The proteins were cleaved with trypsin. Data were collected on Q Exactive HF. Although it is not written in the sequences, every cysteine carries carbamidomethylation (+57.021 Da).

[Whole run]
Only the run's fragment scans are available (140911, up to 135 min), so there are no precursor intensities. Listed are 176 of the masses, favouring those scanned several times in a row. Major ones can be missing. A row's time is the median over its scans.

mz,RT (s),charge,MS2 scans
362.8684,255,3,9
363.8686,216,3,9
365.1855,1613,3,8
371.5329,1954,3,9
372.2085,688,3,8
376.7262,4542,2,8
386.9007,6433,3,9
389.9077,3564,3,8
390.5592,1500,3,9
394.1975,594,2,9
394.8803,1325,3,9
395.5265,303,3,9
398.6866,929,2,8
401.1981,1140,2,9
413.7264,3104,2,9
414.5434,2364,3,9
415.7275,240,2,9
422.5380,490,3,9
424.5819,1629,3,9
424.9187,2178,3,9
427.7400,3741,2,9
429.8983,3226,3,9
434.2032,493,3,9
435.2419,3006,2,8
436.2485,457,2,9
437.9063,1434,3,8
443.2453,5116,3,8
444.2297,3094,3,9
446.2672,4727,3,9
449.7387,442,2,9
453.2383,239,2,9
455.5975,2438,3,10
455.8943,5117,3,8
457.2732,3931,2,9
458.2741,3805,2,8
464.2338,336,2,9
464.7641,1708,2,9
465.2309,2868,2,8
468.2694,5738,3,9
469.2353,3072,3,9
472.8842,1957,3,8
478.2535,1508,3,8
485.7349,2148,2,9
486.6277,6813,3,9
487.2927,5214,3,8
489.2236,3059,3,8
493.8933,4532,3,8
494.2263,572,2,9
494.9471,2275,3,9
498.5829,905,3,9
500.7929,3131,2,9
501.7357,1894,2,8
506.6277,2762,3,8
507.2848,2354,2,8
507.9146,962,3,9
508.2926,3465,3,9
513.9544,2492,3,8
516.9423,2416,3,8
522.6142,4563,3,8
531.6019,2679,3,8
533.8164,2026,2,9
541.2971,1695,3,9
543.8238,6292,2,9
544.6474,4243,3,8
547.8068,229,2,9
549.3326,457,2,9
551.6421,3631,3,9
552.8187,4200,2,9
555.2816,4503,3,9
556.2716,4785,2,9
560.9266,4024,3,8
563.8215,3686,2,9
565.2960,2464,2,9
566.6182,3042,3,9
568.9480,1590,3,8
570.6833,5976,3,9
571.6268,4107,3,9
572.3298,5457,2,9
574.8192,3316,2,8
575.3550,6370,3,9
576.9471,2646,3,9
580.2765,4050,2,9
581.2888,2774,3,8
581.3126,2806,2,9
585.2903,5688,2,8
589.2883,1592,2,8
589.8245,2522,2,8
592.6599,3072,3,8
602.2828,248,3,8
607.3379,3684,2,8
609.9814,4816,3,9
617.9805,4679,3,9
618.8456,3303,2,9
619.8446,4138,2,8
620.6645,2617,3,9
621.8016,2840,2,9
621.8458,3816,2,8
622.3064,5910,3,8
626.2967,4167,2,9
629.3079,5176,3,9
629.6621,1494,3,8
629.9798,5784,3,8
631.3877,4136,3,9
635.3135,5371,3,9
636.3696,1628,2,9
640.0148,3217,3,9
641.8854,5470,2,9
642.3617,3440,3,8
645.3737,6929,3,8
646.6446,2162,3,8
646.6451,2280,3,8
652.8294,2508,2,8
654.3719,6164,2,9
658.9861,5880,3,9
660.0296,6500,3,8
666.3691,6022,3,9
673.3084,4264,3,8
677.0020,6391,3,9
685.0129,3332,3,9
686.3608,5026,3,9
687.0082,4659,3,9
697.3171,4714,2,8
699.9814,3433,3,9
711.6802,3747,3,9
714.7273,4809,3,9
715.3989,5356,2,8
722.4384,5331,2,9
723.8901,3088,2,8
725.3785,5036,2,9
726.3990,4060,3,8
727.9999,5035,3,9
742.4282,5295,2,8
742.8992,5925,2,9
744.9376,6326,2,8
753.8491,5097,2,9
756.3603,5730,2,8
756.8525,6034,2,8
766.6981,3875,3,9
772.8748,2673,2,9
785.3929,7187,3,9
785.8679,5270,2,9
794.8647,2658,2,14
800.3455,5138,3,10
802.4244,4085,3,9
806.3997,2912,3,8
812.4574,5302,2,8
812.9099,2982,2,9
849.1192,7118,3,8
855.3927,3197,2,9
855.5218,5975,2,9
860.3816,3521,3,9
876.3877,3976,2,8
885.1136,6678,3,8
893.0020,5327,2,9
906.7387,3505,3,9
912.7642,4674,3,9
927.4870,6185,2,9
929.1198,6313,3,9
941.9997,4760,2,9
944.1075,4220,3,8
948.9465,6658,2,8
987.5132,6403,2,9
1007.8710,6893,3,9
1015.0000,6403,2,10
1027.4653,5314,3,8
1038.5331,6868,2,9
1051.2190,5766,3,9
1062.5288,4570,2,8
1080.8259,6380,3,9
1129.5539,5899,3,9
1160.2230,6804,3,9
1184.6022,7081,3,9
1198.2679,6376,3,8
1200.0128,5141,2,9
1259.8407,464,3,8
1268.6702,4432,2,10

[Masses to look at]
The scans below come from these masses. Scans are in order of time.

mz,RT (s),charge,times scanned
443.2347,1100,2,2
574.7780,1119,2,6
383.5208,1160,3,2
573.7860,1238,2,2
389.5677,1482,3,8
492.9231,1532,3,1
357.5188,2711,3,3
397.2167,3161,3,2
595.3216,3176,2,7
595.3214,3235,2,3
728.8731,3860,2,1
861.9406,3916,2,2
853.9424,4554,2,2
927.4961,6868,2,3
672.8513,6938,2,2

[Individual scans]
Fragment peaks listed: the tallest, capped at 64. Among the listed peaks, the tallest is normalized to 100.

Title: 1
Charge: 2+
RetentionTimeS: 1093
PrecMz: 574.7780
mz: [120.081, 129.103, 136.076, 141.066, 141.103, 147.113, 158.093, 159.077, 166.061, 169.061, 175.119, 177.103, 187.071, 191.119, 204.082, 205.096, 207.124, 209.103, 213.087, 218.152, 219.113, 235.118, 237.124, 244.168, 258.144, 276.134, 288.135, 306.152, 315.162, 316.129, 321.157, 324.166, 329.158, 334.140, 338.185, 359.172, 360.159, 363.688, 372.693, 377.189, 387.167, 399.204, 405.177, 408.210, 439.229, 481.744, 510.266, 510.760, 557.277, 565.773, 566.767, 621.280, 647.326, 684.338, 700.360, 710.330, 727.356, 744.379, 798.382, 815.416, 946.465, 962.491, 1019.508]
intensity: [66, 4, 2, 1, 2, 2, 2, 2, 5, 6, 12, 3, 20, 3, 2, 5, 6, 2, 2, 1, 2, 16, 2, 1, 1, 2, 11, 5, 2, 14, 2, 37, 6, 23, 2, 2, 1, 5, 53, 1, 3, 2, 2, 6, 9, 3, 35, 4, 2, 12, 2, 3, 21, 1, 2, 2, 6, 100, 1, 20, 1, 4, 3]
Peak labels:
175.119 y1
338.185 y2
510.266 y4
647.326 y5
324.166 y5 2+
744.379 y6
372.693 y6 2+
815.416 y7
408.210 y7 2+
962.491 y8
481.744 y8 2+
1019.508 y9
187.071 b2
334.140 b3
405.177 b4
158.093 y1-NH3
321.157 y2-NH3
315.162 y5-H2O 2+
727.356 y6-NH3
363.688 y6-H2O 2+
798.382 y7-NH3
399.204 y7-H2O 2+
169.061 b2-H2O
316.129 b3-H2O
387.167 b4-H2O
621.280 b6-H2O
159.077 a2
565.773 p-H2O 2+
177.103 int(GF-CO)
191.119 int(FA-CO)
205.096 int(GF)
207.124 int(PH-CO)
219.113 int(FA)
235.118 int(PH)
276.134 int(GFA)
120.081 imm(F)
136.076 imm(Y)
Assignment: EGFAPHTAYR, 95%

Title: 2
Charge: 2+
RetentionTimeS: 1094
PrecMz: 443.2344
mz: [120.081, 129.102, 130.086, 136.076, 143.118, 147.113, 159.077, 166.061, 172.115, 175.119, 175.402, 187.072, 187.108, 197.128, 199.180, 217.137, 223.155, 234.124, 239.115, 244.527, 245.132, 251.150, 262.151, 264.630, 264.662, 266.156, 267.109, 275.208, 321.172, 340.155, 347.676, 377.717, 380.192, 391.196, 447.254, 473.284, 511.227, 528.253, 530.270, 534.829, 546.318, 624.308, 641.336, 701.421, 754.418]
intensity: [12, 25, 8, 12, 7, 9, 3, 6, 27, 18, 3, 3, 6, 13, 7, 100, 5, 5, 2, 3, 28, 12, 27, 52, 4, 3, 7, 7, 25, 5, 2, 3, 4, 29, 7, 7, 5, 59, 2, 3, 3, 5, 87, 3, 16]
Peak labels:
175.119 y1
262.151 y2
391.196 y3
528.253 y4
264.630 y4 2+
641.336 y5
321.172 y5 2+
754.418 y6
377.717 y6 2+
245.132 b2
511.227 y4-NH3
217.137 a2
223.155 int(IH-CO)
239.115 int(HE-CO)
251.150 int(IH)
267.109 int(HE)
380.192 int(IHE)
Assignment: MIIHESR, 99%

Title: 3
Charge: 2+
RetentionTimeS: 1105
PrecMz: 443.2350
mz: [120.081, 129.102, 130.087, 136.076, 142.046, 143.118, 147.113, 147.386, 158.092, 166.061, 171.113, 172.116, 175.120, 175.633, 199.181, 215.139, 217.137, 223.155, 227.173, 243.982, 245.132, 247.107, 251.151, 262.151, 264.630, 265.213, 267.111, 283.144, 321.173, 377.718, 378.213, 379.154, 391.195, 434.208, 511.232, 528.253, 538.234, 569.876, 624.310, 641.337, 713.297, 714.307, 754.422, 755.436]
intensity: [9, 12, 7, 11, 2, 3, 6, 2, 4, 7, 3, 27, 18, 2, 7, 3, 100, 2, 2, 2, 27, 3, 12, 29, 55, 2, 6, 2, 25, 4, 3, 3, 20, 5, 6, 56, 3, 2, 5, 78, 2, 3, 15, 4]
The same precursor as scan 2 and at about the same time. Shared peaks include that scan's y2, y3, y4, y4 2+, y5, y5 2+, y6 and y6 2+.
Peak labels:
175.120 y1
262.151 y2
391.195 y3
528.253 y4
264.630 y4 2+
641.337 y5
321.173 y5 2+
754.422 y6
377.718 y6 2+
245.132 b2
158.092 y1-NH3
511.232 y4-NH3
217.137 a2
223.155 int(IH-CO)
251.151 int(IH)
267.111 int(HE)
Assignment: MIIHESR, 99%

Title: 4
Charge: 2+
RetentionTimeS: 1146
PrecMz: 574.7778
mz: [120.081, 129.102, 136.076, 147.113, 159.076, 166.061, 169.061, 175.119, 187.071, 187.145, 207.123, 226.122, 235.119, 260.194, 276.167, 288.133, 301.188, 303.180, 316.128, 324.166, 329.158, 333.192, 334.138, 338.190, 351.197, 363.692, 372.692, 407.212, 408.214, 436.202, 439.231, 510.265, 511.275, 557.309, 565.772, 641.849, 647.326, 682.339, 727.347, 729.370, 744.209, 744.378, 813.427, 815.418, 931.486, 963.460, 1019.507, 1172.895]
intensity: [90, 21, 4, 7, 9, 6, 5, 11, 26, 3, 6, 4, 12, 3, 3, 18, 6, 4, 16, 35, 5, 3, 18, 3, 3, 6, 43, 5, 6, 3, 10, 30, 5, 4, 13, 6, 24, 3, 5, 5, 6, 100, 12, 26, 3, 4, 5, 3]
Same precursor as scan 1. Shared peaks include scan 1's y4, y5, y5 2+, y6, y6 2+, y7, y7 2+ and y9.
Peak labels:
175.119 y1
510.265 y4
647.326 y5
324.166 y5 2+
744.378 y6
372.692 y6 2+
815.418 y7
408.214 y7 2+
1019.507 y9
187.071 b2
334.138 b3
727.347 y6-NH3
363.692 y6-H2O 2+
169.061 b2-H2O
316.128 b3-H2O
159.076 a2
565.772 p-H2O 2+
207.123 int(PH-CO)
235.119 int(PH)
120.081 imm(F)
136.076 imm(Y)
Assignment: EGFAPHTAYR, 99%

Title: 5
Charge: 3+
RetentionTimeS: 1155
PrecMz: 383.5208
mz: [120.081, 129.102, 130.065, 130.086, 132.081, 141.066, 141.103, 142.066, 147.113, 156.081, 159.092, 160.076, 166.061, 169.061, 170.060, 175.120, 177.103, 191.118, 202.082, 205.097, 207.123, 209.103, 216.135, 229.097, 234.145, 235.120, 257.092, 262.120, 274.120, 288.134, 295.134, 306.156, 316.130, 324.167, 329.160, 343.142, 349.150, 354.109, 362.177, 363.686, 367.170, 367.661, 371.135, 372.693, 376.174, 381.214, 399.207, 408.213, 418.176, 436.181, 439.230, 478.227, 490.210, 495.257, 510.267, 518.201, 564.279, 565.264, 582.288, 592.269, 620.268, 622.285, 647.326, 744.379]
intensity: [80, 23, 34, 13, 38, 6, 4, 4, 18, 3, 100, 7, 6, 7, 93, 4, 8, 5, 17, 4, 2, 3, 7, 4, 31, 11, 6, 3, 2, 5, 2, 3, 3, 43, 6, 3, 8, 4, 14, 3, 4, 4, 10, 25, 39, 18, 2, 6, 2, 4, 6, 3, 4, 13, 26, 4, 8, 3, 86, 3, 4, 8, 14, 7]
Same neutral mass as scan 4, in a different charge state and at about the same time. Shared peaks include that scan's y1, y4, y5, y5 2+, y6, y6 2+ and y7 2+.
Peak labels:
175.120 y1
510.267 y4
647.326 y5
324.167 y5 2+
744.379 y6
372.693 y6 2+
408.213 y7 2+
363.686 y6-H2O 2+
399.207 y7-H2O 2+
169.061 b2-H2O
316.130 b3-H2O
306.156 int(APH)
120.081 imm(F)
Assignment: EGFAPHTAYR, 98%

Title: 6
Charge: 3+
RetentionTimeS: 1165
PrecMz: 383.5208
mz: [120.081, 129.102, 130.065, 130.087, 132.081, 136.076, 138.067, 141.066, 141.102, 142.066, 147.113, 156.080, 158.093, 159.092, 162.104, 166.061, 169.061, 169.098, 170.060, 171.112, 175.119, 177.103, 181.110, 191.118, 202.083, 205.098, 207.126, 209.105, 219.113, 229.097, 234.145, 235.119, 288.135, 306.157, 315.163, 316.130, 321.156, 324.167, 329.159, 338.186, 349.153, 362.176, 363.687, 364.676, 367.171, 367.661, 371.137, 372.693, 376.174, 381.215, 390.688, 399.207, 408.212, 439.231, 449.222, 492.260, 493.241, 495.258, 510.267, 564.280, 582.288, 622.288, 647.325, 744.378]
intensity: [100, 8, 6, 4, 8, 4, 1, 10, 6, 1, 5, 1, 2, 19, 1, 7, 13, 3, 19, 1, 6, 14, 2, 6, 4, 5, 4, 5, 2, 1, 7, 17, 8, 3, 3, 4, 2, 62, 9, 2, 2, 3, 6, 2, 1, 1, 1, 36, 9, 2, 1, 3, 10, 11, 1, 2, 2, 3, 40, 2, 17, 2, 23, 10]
Same precursor as scan 5 and at about the same time. Shared peaks include scan 5's y1, y4, y5, y5 2+, y6, y6 2+ and y7 2+.
Peak labels:
175.119 y1
338.186 y2
510.267 y4
647.325 y5
324.167 y5 2+
744.378 y6
372.693 y6 2+
408.212 y7 2+
158.093 y1-NH3
321.156 y2-NH3
492.260 y4-H2O
493.241 y4-NH3
315.163 y5-H2O 2+
363.687 y6-H2O 2+
399.207 y7-H2O 2+
169.061 b2-H2O
316.130 b3-H2O
141.102 int(AP-CO)
169.098 int(AP)
177.103 int(GF-CO)
191.118 int(FA-CO)
205.098 int(GF)
207.126 int(PH-CO)
219.113 int(FA)
235.119 int(PH)
306.157 int(APH)
120.081 imm(F)
136.076 imm(Y)
Assignment: EGFAPHTAYR, 98%

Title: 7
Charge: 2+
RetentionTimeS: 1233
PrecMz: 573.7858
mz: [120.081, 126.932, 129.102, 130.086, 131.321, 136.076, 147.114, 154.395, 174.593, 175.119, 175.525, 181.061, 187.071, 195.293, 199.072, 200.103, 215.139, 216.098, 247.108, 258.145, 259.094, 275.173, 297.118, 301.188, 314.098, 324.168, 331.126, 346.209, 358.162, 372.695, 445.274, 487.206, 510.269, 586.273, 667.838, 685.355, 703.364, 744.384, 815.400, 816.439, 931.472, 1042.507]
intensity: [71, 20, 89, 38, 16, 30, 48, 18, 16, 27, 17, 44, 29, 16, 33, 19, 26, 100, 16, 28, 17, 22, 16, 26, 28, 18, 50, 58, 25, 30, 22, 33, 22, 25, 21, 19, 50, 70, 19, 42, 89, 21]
Peak labels: none made
Assignment: unidentified

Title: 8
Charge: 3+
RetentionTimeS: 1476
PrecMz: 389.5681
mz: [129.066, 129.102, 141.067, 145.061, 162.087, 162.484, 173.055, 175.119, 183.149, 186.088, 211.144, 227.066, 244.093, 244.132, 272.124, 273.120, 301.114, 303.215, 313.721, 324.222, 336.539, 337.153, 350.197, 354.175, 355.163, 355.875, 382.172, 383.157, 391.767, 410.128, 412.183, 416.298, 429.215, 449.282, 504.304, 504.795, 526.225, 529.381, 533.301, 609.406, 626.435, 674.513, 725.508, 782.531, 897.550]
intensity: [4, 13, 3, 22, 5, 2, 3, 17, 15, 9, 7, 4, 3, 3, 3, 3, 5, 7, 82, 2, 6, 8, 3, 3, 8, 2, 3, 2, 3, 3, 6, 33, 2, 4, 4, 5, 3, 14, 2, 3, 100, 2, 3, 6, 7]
Peak labels:
175.119 y1
303.215 y2
416.298 y3
529.381 y4
626.435 y5
313.721 y5 2+
609.406 y5-NH3
183.149 int(PL-CO)
211.144 int(PL)
Assignment: SPADLGPLIKR, 90%

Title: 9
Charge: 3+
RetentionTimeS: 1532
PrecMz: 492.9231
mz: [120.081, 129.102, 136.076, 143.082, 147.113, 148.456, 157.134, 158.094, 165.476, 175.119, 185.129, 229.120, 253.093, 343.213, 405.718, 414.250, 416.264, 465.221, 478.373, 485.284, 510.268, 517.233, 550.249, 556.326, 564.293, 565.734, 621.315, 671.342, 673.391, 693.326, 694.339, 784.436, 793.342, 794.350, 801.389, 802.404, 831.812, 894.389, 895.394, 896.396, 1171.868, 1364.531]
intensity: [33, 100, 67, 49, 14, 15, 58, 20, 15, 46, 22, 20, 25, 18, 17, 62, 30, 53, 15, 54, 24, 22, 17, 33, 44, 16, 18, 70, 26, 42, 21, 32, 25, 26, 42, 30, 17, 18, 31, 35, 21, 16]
Peak labels:
175.119 y1
343.213 y3
414.250 y4
485.284 y5
556.326 y6
671.342 y7
784.436 y8
465.221 b5
564.293 b6
693.326 b7
158.094 y1-NH3
Assignment: GHAAQVEIDAAAAPR, 99%

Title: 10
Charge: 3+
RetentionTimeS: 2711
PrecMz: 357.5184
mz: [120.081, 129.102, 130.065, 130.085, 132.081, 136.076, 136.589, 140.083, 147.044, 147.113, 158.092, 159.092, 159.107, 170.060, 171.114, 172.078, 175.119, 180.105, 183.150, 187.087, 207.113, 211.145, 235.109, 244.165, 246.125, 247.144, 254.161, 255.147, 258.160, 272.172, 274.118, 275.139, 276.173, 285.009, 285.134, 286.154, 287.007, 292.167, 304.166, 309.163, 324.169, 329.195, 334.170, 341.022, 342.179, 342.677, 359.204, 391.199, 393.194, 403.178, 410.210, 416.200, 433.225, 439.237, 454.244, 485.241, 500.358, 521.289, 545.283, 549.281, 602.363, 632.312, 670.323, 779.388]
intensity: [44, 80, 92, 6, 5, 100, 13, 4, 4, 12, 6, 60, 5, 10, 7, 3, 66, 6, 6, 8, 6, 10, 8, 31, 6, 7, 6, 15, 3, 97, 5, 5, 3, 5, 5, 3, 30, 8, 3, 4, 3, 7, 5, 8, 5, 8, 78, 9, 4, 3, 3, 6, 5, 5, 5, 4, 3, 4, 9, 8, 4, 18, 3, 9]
Peak labels:
175.119 y1
272.172 y2
136.589 y2 2+
359.204 y3
180.105 y3 2+
545.283 y4
632.312 y5
779.388 y6
454.244 y7 2+
292.167 b2
439.237 b3
158.092 y1-NH3
254.161 y2-H2O
255.147 y2-NH3
342.179 y3-NH3
275.139 b2-NH3
207.113 int(FS-CO)
235.109 int(FS)
246.125 int(SW-CO)
274.118 int(SW)
276.173 int(KF)
549.281 int(KFSW)
120.081 imm(F)
136.076 imm(Y)
159.092 imm(W)
Assignment: YKFSWSPR, 99%

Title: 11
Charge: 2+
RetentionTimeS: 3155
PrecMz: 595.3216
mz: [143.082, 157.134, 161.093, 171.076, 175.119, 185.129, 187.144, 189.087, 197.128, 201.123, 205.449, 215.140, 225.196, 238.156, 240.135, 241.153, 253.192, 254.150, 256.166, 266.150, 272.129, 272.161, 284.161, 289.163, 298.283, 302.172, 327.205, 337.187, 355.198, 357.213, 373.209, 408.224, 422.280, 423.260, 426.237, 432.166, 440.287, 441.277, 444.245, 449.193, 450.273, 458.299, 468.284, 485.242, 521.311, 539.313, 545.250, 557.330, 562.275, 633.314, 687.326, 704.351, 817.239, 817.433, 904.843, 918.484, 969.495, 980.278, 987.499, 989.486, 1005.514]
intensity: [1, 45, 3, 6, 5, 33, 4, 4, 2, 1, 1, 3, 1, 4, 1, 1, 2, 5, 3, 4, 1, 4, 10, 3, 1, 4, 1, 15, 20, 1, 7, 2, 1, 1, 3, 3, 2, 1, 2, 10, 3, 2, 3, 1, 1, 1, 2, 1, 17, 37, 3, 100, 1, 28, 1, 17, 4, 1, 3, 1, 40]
Peak labels:
175.119 y1
289.163 y2
449.193 y3
562.275 y4
633.314 y5
704.351 y6
817.433 y7
918.484 y8
1005.514 y9
185.129 b2
272.161 b3
373.209 b4
557.330 b6
432.166 y3-NH3
545.250 y4-NH3
687.326 y6-NH3
987.499 y9-H2O
254.150 b3-H2O
355.198 b4-H2O
468.284 b5-H2O
157.134 a2
143.082 int(AA)
161.093 int(ST-CO)
171.076 int(ST-H2O)
187.144 int(TI-CO)
189.087 int(ST)
197.128 int(TI-H2O)
201.123 int(LS)
215.140 int(TI)
256.166 int(IAA)
284.161 int(LST-H2O)
302.172 int(LST)
357.213 int(TIAA)
Assignment: ALSTIAALCNR, 99%

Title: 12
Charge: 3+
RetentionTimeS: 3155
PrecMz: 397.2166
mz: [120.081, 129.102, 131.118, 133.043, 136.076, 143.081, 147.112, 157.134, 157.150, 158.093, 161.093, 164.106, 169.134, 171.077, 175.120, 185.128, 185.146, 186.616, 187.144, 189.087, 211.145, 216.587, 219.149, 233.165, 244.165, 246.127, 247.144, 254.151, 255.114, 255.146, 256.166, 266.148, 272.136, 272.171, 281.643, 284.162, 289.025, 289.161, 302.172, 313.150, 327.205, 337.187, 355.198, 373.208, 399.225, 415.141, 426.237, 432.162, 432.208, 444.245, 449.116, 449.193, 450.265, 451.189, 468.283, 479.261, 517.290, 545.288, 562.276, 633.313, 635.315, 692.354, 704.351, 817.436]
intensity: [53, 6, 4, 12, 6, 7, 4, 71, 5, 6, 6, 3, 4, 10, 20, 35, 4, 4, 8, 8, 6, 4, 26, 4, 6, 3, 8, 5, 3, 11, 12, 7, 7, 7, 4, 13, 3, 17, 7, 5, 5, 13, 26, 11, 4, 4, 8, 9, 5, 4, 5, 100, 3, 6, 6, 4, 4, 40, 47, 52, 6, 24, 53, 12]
Same neutral mass as scan 11, at another charge and at about the same time. The peaks in common include that scan's b4, y1, y2, y3, y4, y5, y6 and y7.
Peak labels:
175.120 y1
289.161 y2
449.193 y3
562.276 y4
281.643 y4 2+
633.313 y5
704.351 y6
817.436 y7
185.128 b2
373.208 b4
158.093 y1-NH3
272.136 y2-NH3
432.162 y3-NH3
216.587 y3-NH3 2+
254.151 b3-H2O
355.198 b4-H2O
468.283 b5-H2O
157.134 a2
244.165 a3
143.081 int(AA)
161.093 int(ST-CO)
171.077 int(ST-H2O)
189.087 int(ST)
256.166 int(IAA)
284.162 int(LST-H2O)
302.172 int(LST)
133.043 imm(C(cam))
Assignment: ALSTIAALCNR, 99%

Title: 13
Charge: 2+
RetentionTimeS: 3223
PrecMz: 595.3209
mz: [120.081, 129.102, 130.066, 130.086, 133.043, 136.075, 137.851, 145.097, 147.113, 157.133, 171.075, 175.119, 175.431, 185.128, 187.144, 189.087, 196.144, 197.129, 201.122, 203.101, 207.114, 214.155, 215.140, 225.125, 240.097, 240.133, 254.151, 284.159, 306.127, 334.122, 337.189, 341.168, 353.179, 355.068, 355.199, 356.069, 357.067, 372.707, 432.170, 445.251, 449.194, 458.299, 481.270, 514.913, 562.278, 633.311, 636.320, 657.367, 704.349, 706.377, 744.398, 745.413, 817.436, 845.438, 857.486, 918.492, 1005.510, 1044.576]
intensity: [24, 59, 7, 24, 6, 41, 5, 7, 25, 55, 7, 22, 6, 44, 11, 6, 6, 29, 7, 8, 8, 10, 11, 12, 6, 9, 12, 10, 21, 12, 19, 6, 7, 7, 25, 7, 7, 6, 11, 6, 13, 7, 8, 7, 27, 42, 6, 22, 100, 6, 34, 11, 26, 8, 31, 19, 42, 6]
Same neutral mass as scan 12, in a different charge state. Recurring here: scan 12's b2, y1, y3, y4, y5, y6 and y7.
Peak labels:
175.119 y1
449.194 y3
562.278 y4
633.311 y5
704.349 y6
817.436 y7
918.492 y8
1005.510 y9
185.128 b2
432.170 y3-NH3
254.151 b3-H2O
355.199 b4-H2O
157.133 a2
171.075 int(ST-H2O)
187.144 int(TI-CO)
189.087 int(ST)
197.129 int(TI-H2O)
201.122 int(LS)
215.140 int(TI)
133.043 imm(C(cam))
Assignment: ALSTIAALCNR, 99%

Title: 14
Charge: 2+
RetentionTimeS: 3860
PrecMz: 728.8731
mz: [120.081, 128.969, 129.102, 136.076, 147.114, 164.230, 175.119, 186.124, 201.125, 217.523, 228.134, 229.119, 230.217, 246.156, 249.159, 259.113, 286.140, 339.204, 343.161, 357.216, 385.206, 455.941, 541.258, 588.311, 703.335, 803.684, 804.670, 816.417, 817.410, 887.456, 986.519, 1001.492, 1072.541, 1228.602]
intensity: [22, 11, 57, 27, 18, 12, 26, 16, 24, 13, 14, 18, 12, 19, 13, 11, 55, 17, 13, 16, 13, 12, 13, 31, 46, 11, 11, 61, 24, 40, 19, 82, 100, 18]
Peak labels: none made
Assignment: no confident match

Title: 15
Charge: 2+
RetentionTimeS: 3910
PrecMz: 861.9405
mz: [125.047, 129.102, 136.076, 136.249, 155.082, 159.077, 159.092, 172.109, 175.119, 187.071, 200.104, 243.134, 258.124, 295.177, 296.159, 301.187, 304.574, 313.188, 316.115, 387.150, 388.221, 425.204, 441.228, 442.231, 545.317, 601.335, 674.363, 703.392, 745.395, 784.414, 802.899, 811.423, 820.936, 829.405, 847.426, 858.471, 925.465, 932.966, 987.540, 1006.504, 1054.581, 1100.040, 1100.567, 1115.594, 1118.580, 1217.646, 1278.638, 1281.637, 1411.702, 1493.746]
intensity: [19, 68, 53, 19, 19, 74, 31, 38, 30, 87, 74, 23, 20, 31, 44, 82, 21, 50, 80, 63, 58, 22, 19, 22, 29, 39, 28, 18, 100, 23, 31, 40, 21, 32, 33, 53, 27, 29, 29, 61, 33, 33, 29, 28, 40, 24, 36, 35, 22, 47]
Peak labels:
301.187 y3
388.221 y4
601.335 y7
847.426 y9
1118.580 y12
1281.637 y13
200.104 b2
313.188 b3
442.231 b4
129.102 y1-H2O
1100.567 y12-H2O
295.177 b3-H2O
296.159 b3-NH3
425.204 b4-NH3
172.109 a2
136.076 imm(Y)
Assignment: QAIEYGTLM[Oxidation]VGGVSPGK, 99%

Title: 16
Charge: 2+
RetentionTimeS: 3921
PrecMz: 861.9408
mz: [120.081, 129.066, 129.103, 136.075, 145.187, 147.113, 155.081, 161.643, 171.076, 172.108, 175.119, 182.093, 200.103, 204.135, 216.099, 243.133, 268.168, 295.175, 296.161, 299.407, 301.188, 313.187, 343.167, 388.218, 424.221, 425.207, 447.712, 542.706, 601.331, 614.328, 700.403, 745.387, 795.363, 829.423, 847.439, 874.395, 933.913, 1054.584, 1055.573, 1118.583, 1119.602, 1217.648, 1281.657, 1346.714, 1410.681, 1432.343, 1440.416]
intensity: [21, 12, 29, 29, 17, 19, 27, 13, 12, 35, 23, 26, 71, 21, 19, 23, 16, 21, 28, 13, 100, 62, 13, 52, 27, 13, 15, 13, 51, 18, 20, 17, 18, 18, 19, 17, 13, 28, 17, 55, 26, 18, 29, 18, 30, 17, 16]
Same precursor as scan 15 and at about the same time. Recurring here: scan 15's b2, b3, y3, y4, y7, y9, y12 and y13.
Peak labels:
147.113 y1
204.135 y2
301.188 y3
388.218 y4
601.331 y7
700.403 y8
847.439 y9
424.221 y9 2+
1118.583 y12
1281.657 y13
1410.681 y14
200.103 b2
313.187 b3
129.103 y1-H2O
829.423 y9-H2O
1054.584 y12-CH4SO
1217.648 y13-CH4SO
182.093 b2-H2O
295.175 b3-H2O
296.161 b3-NH3
425.207 b4-NH3
172.108 a2
155.081 int(PG)
243.133 int(IE)
136.075 imm(Y)
Assignment: QAIEYGTLM[Oxidation]VGGVSPGK, 99%

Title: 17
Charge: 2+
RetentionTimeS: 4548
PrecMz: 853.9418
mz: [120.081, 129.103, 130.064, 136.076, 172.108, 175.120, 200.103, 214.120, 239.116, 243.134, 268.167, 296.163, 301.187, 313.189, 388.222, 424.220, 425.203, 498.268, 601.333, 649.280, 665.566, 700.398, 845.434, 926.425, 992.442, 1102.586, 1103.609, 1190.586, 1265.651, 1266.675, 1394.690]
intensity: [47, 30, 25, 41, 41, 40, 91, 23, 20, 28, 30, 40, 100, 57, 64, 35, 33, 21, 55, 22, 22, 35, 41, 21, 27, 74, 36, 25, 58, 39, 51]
Compared with scan 15, this peptide measures about 16.00 Da lighter. Shared peaks include that scan's b2, b3, y3, y4 and y7. Moved by the same mass: that scan's y12 to 1102.586, y13 to 1265.651.
Peak labels:
301.187 y3
388.222 y4
601.333 y7
700.398 y8
1102.586 y12
1265.651 y13
1394.690 y14
200.103 b2
313.189 b3
129.103 y1-H2O
296.163 b3-NH3
424.220 b4-H2O
425.203 b4-NH3
172.108 a2
845.434 p-NH3 2+
214.120 int(VGG)
243.134 int(IE)
136.076 imm(Y)
Assignment: QAIEYGTLMVGGVSPGK, 99%

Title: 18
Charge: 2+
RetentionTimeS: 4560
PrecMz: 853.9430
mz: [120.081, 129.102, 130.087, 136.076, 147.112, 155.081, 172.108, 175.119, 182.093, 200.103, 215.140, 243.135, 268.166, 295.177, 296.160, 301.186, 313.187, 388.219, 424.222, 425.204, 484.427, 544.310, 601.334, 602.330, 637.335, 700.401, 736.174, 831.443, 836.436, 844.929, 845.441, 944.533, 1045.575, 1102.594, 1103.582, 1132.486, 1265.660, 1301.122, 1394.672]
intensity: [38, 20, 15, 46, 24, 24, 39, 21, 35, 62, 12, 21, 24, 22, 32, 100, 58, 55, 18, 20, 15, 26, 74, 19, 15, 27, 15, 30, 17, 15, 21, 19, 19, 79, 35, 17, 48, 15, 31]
Same precursor as scan 17 and at about the same time. Shared peaks include that scan's b2, b3, y3, y4, y7, y8, y12 and y13.
Peak labels:
147.112 y1
301.186 y3
388.219 y4
544.310 y6
601.334 y7
700.401 y8
831.443 y9
944.533 y10
1045.575 y11
1102.594 y12
1265.660 y13
200.103 b2
313.187 b3
129.102 y1-H2O
130.087 y1-NH3
182.093 b2-H2O
295.177 b3-H2O
296.160 b3-NH3
424.222 b4-H2O
425.204 b4-NH3
172.108 a2
844.929 p-H2O 2+
845.441 p-NH3 2+
155.081 int(PG)
215.140 int(TL)
243.135 int(IE)
136.076 imm(Y)
Assignment: QAIEYGTLMVGGVSPGK, 99%

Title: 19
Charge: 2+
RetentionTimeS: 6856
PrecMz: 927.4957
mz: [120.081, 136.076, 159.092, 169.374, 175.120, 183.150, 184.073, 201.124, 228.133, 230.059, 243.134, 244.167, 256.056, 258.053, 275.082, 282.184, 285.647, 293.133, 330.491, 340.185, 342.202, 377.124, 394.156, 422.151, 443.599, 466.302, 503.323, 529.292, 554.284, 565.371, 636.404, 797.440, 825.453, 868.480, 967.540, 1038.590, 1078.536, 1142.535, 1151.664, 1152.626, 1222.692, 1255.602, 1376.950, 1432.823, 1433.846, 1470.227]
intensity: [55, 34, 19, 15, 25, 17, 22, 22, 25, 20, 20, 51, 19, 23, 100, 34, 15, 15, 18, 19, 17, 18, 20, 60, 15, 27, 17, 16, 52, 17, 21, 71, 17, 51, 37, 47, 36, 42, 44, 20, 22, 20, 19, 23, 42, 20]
Peak labels:
244.167 y2
797.440 y7
868.480 y8
967.540 y9
1038.590 y10
1151.664 y11
1222.692 y12
1432.823 y14
275.082 b2
422.151 b3
258.053 b2-NH3
394.156 a3
243.134 int(EL)
282.184 int(PIA)
340.185 int(PEL)
342.202 int(ELV)
466.302 int(PIALA)
554.284 int(PELVD)
565.371 int(PIALAV)
120.081 imm(F)
Assignment: CNFPIALAVAPELVDPK, 99%

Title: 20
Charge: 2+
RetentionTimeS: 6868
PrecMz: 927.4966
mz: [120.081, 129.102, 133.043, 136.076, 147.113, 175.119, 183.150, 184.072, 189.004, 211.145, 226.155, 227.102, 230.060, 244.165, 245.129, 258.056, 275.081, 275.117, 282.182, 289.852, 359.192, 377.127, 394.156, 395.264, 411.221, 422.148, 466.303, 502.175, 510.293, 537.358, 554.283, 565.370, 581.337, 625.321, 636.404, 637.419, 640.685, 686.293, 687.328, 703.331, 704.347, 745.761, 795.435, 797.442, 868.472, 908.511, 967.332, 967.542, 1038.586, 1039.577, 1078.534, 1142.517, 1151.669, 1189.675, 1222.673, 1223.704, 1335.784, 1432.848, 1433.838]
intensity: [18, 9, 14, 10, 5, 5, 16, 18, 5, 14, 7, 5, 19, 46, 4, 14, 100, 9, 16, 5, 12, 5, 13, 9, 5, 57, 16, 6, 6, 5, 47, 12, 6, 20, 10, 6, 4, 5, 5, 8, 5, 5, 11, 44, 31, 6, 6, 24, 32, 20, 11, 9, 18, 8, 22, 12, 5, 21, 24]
Same precursor as scan 19 and at about the same time. Recurring here: that scan's b3, y2, y7, y8, y9, y10, y11 and y14.
Peak labels:
147.113 y1
244.165 y2
359.192 y3
797.442 y7
868.472 y8
967.542 y9
1038.586 y10
1151.669 y11
1335.784 y13
1432.848 y14
275.081 b2
422.148 b3
703.331 b6
129.102 y1-H2O
226.155 y2-H2O
258.056 b2-NH3
502.175 b4-NH3
686.293 b6-NH3
133.043 a1
394.156 a3
183.150 int(PI-CO)
211.145 int(PI)
227.102 int(PE)
245.129 int(FP)
282.182 int(PIA)
395.264 int(PIAL)
411.221 int(APEL)
466.303 int(PIALA)
554.283 int(PELVD)
565.370 int(PIALAV)
120.081 imm(F)
Assignment: CNFPIALAVAPELVDPK, 99%

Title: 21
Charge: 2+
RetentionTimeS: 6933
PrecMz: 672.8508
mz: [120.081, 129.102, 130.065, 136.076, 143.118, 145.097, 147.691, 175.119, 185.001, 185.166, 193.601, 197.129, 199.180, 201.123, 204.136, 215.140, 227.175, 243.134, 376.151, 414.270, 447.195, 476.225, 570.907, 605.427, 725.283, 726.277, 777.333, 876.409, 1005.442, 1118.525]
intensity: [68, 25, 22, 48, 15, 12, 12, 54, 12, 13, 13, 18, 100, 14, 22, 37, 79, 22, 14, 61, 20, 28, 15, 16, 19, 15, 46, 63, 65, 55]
Peak labels:
175.119 y1
476.225 y3
777.333 y5
1005.442 y7
1118.525 y8
227.175 b2
199.180 a2
215.140 int(IE-CO)
243.134 int(IE)
Assignment: LLIEVWDWDR, 95%

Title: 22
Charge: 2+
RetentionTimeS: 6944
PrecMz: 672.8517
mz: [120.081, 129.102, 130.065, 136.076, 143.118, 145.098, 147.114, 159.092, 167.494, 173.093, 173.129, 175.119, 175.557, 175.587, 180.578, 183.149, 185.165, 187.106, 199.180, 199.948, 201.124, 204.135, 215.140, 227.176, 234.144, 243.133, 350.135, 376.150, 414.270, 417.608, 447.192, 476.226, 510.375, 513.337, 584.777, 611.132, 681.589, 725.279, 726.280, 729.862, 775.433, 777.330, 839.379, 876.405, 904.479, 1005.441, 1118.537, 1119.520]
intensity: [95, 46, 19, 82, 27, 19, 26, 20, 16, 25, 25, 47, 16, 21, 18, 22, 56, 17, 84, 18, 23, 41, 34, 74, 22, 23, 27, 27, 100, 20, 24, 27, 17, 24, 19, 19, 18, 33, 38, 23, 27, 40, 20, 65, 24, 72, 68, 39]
Same precursor as scan 21 and at about the same time. Recurring here: that scan's b2, y1, y3, y5, y7 and y8.
Peak labels:
175.119 y1
476.226 y3
777.330 y5
876.405 y6
1005.441 y7
1118.537 y8
227.176 b2
199.180 a2
159.092 imm(W)
Assignment: LLIEVWDWDR, 95%

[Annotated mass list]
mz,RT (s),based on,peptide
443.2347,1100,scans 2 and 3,MIIHESR
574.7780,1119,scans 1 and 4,EGFAPHTAYR
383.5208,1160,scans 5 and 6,EGFAPHTAYR
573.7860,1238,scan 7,unknown
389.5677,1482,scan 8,SPADLGPLIKR
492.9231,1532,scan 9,GHAAQVEIDAAAAPR
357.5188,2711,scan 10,YKFSWSPR
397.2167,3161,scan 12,ALSTIAALCNR
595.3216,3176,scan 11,ALSTIAALCNR
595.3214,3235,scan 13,ALSTIAALCNR
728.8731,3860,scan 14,unknown
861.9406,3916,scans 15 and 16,QAIEYGTLM[Oxidation]VGGVSPGK
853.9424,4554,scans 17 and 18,QAIEYGTLMVGGVSPGK
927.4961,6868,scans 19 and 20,CNFPIALAVAPELVDPK
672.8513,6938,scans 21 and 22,LLIEVWDWDR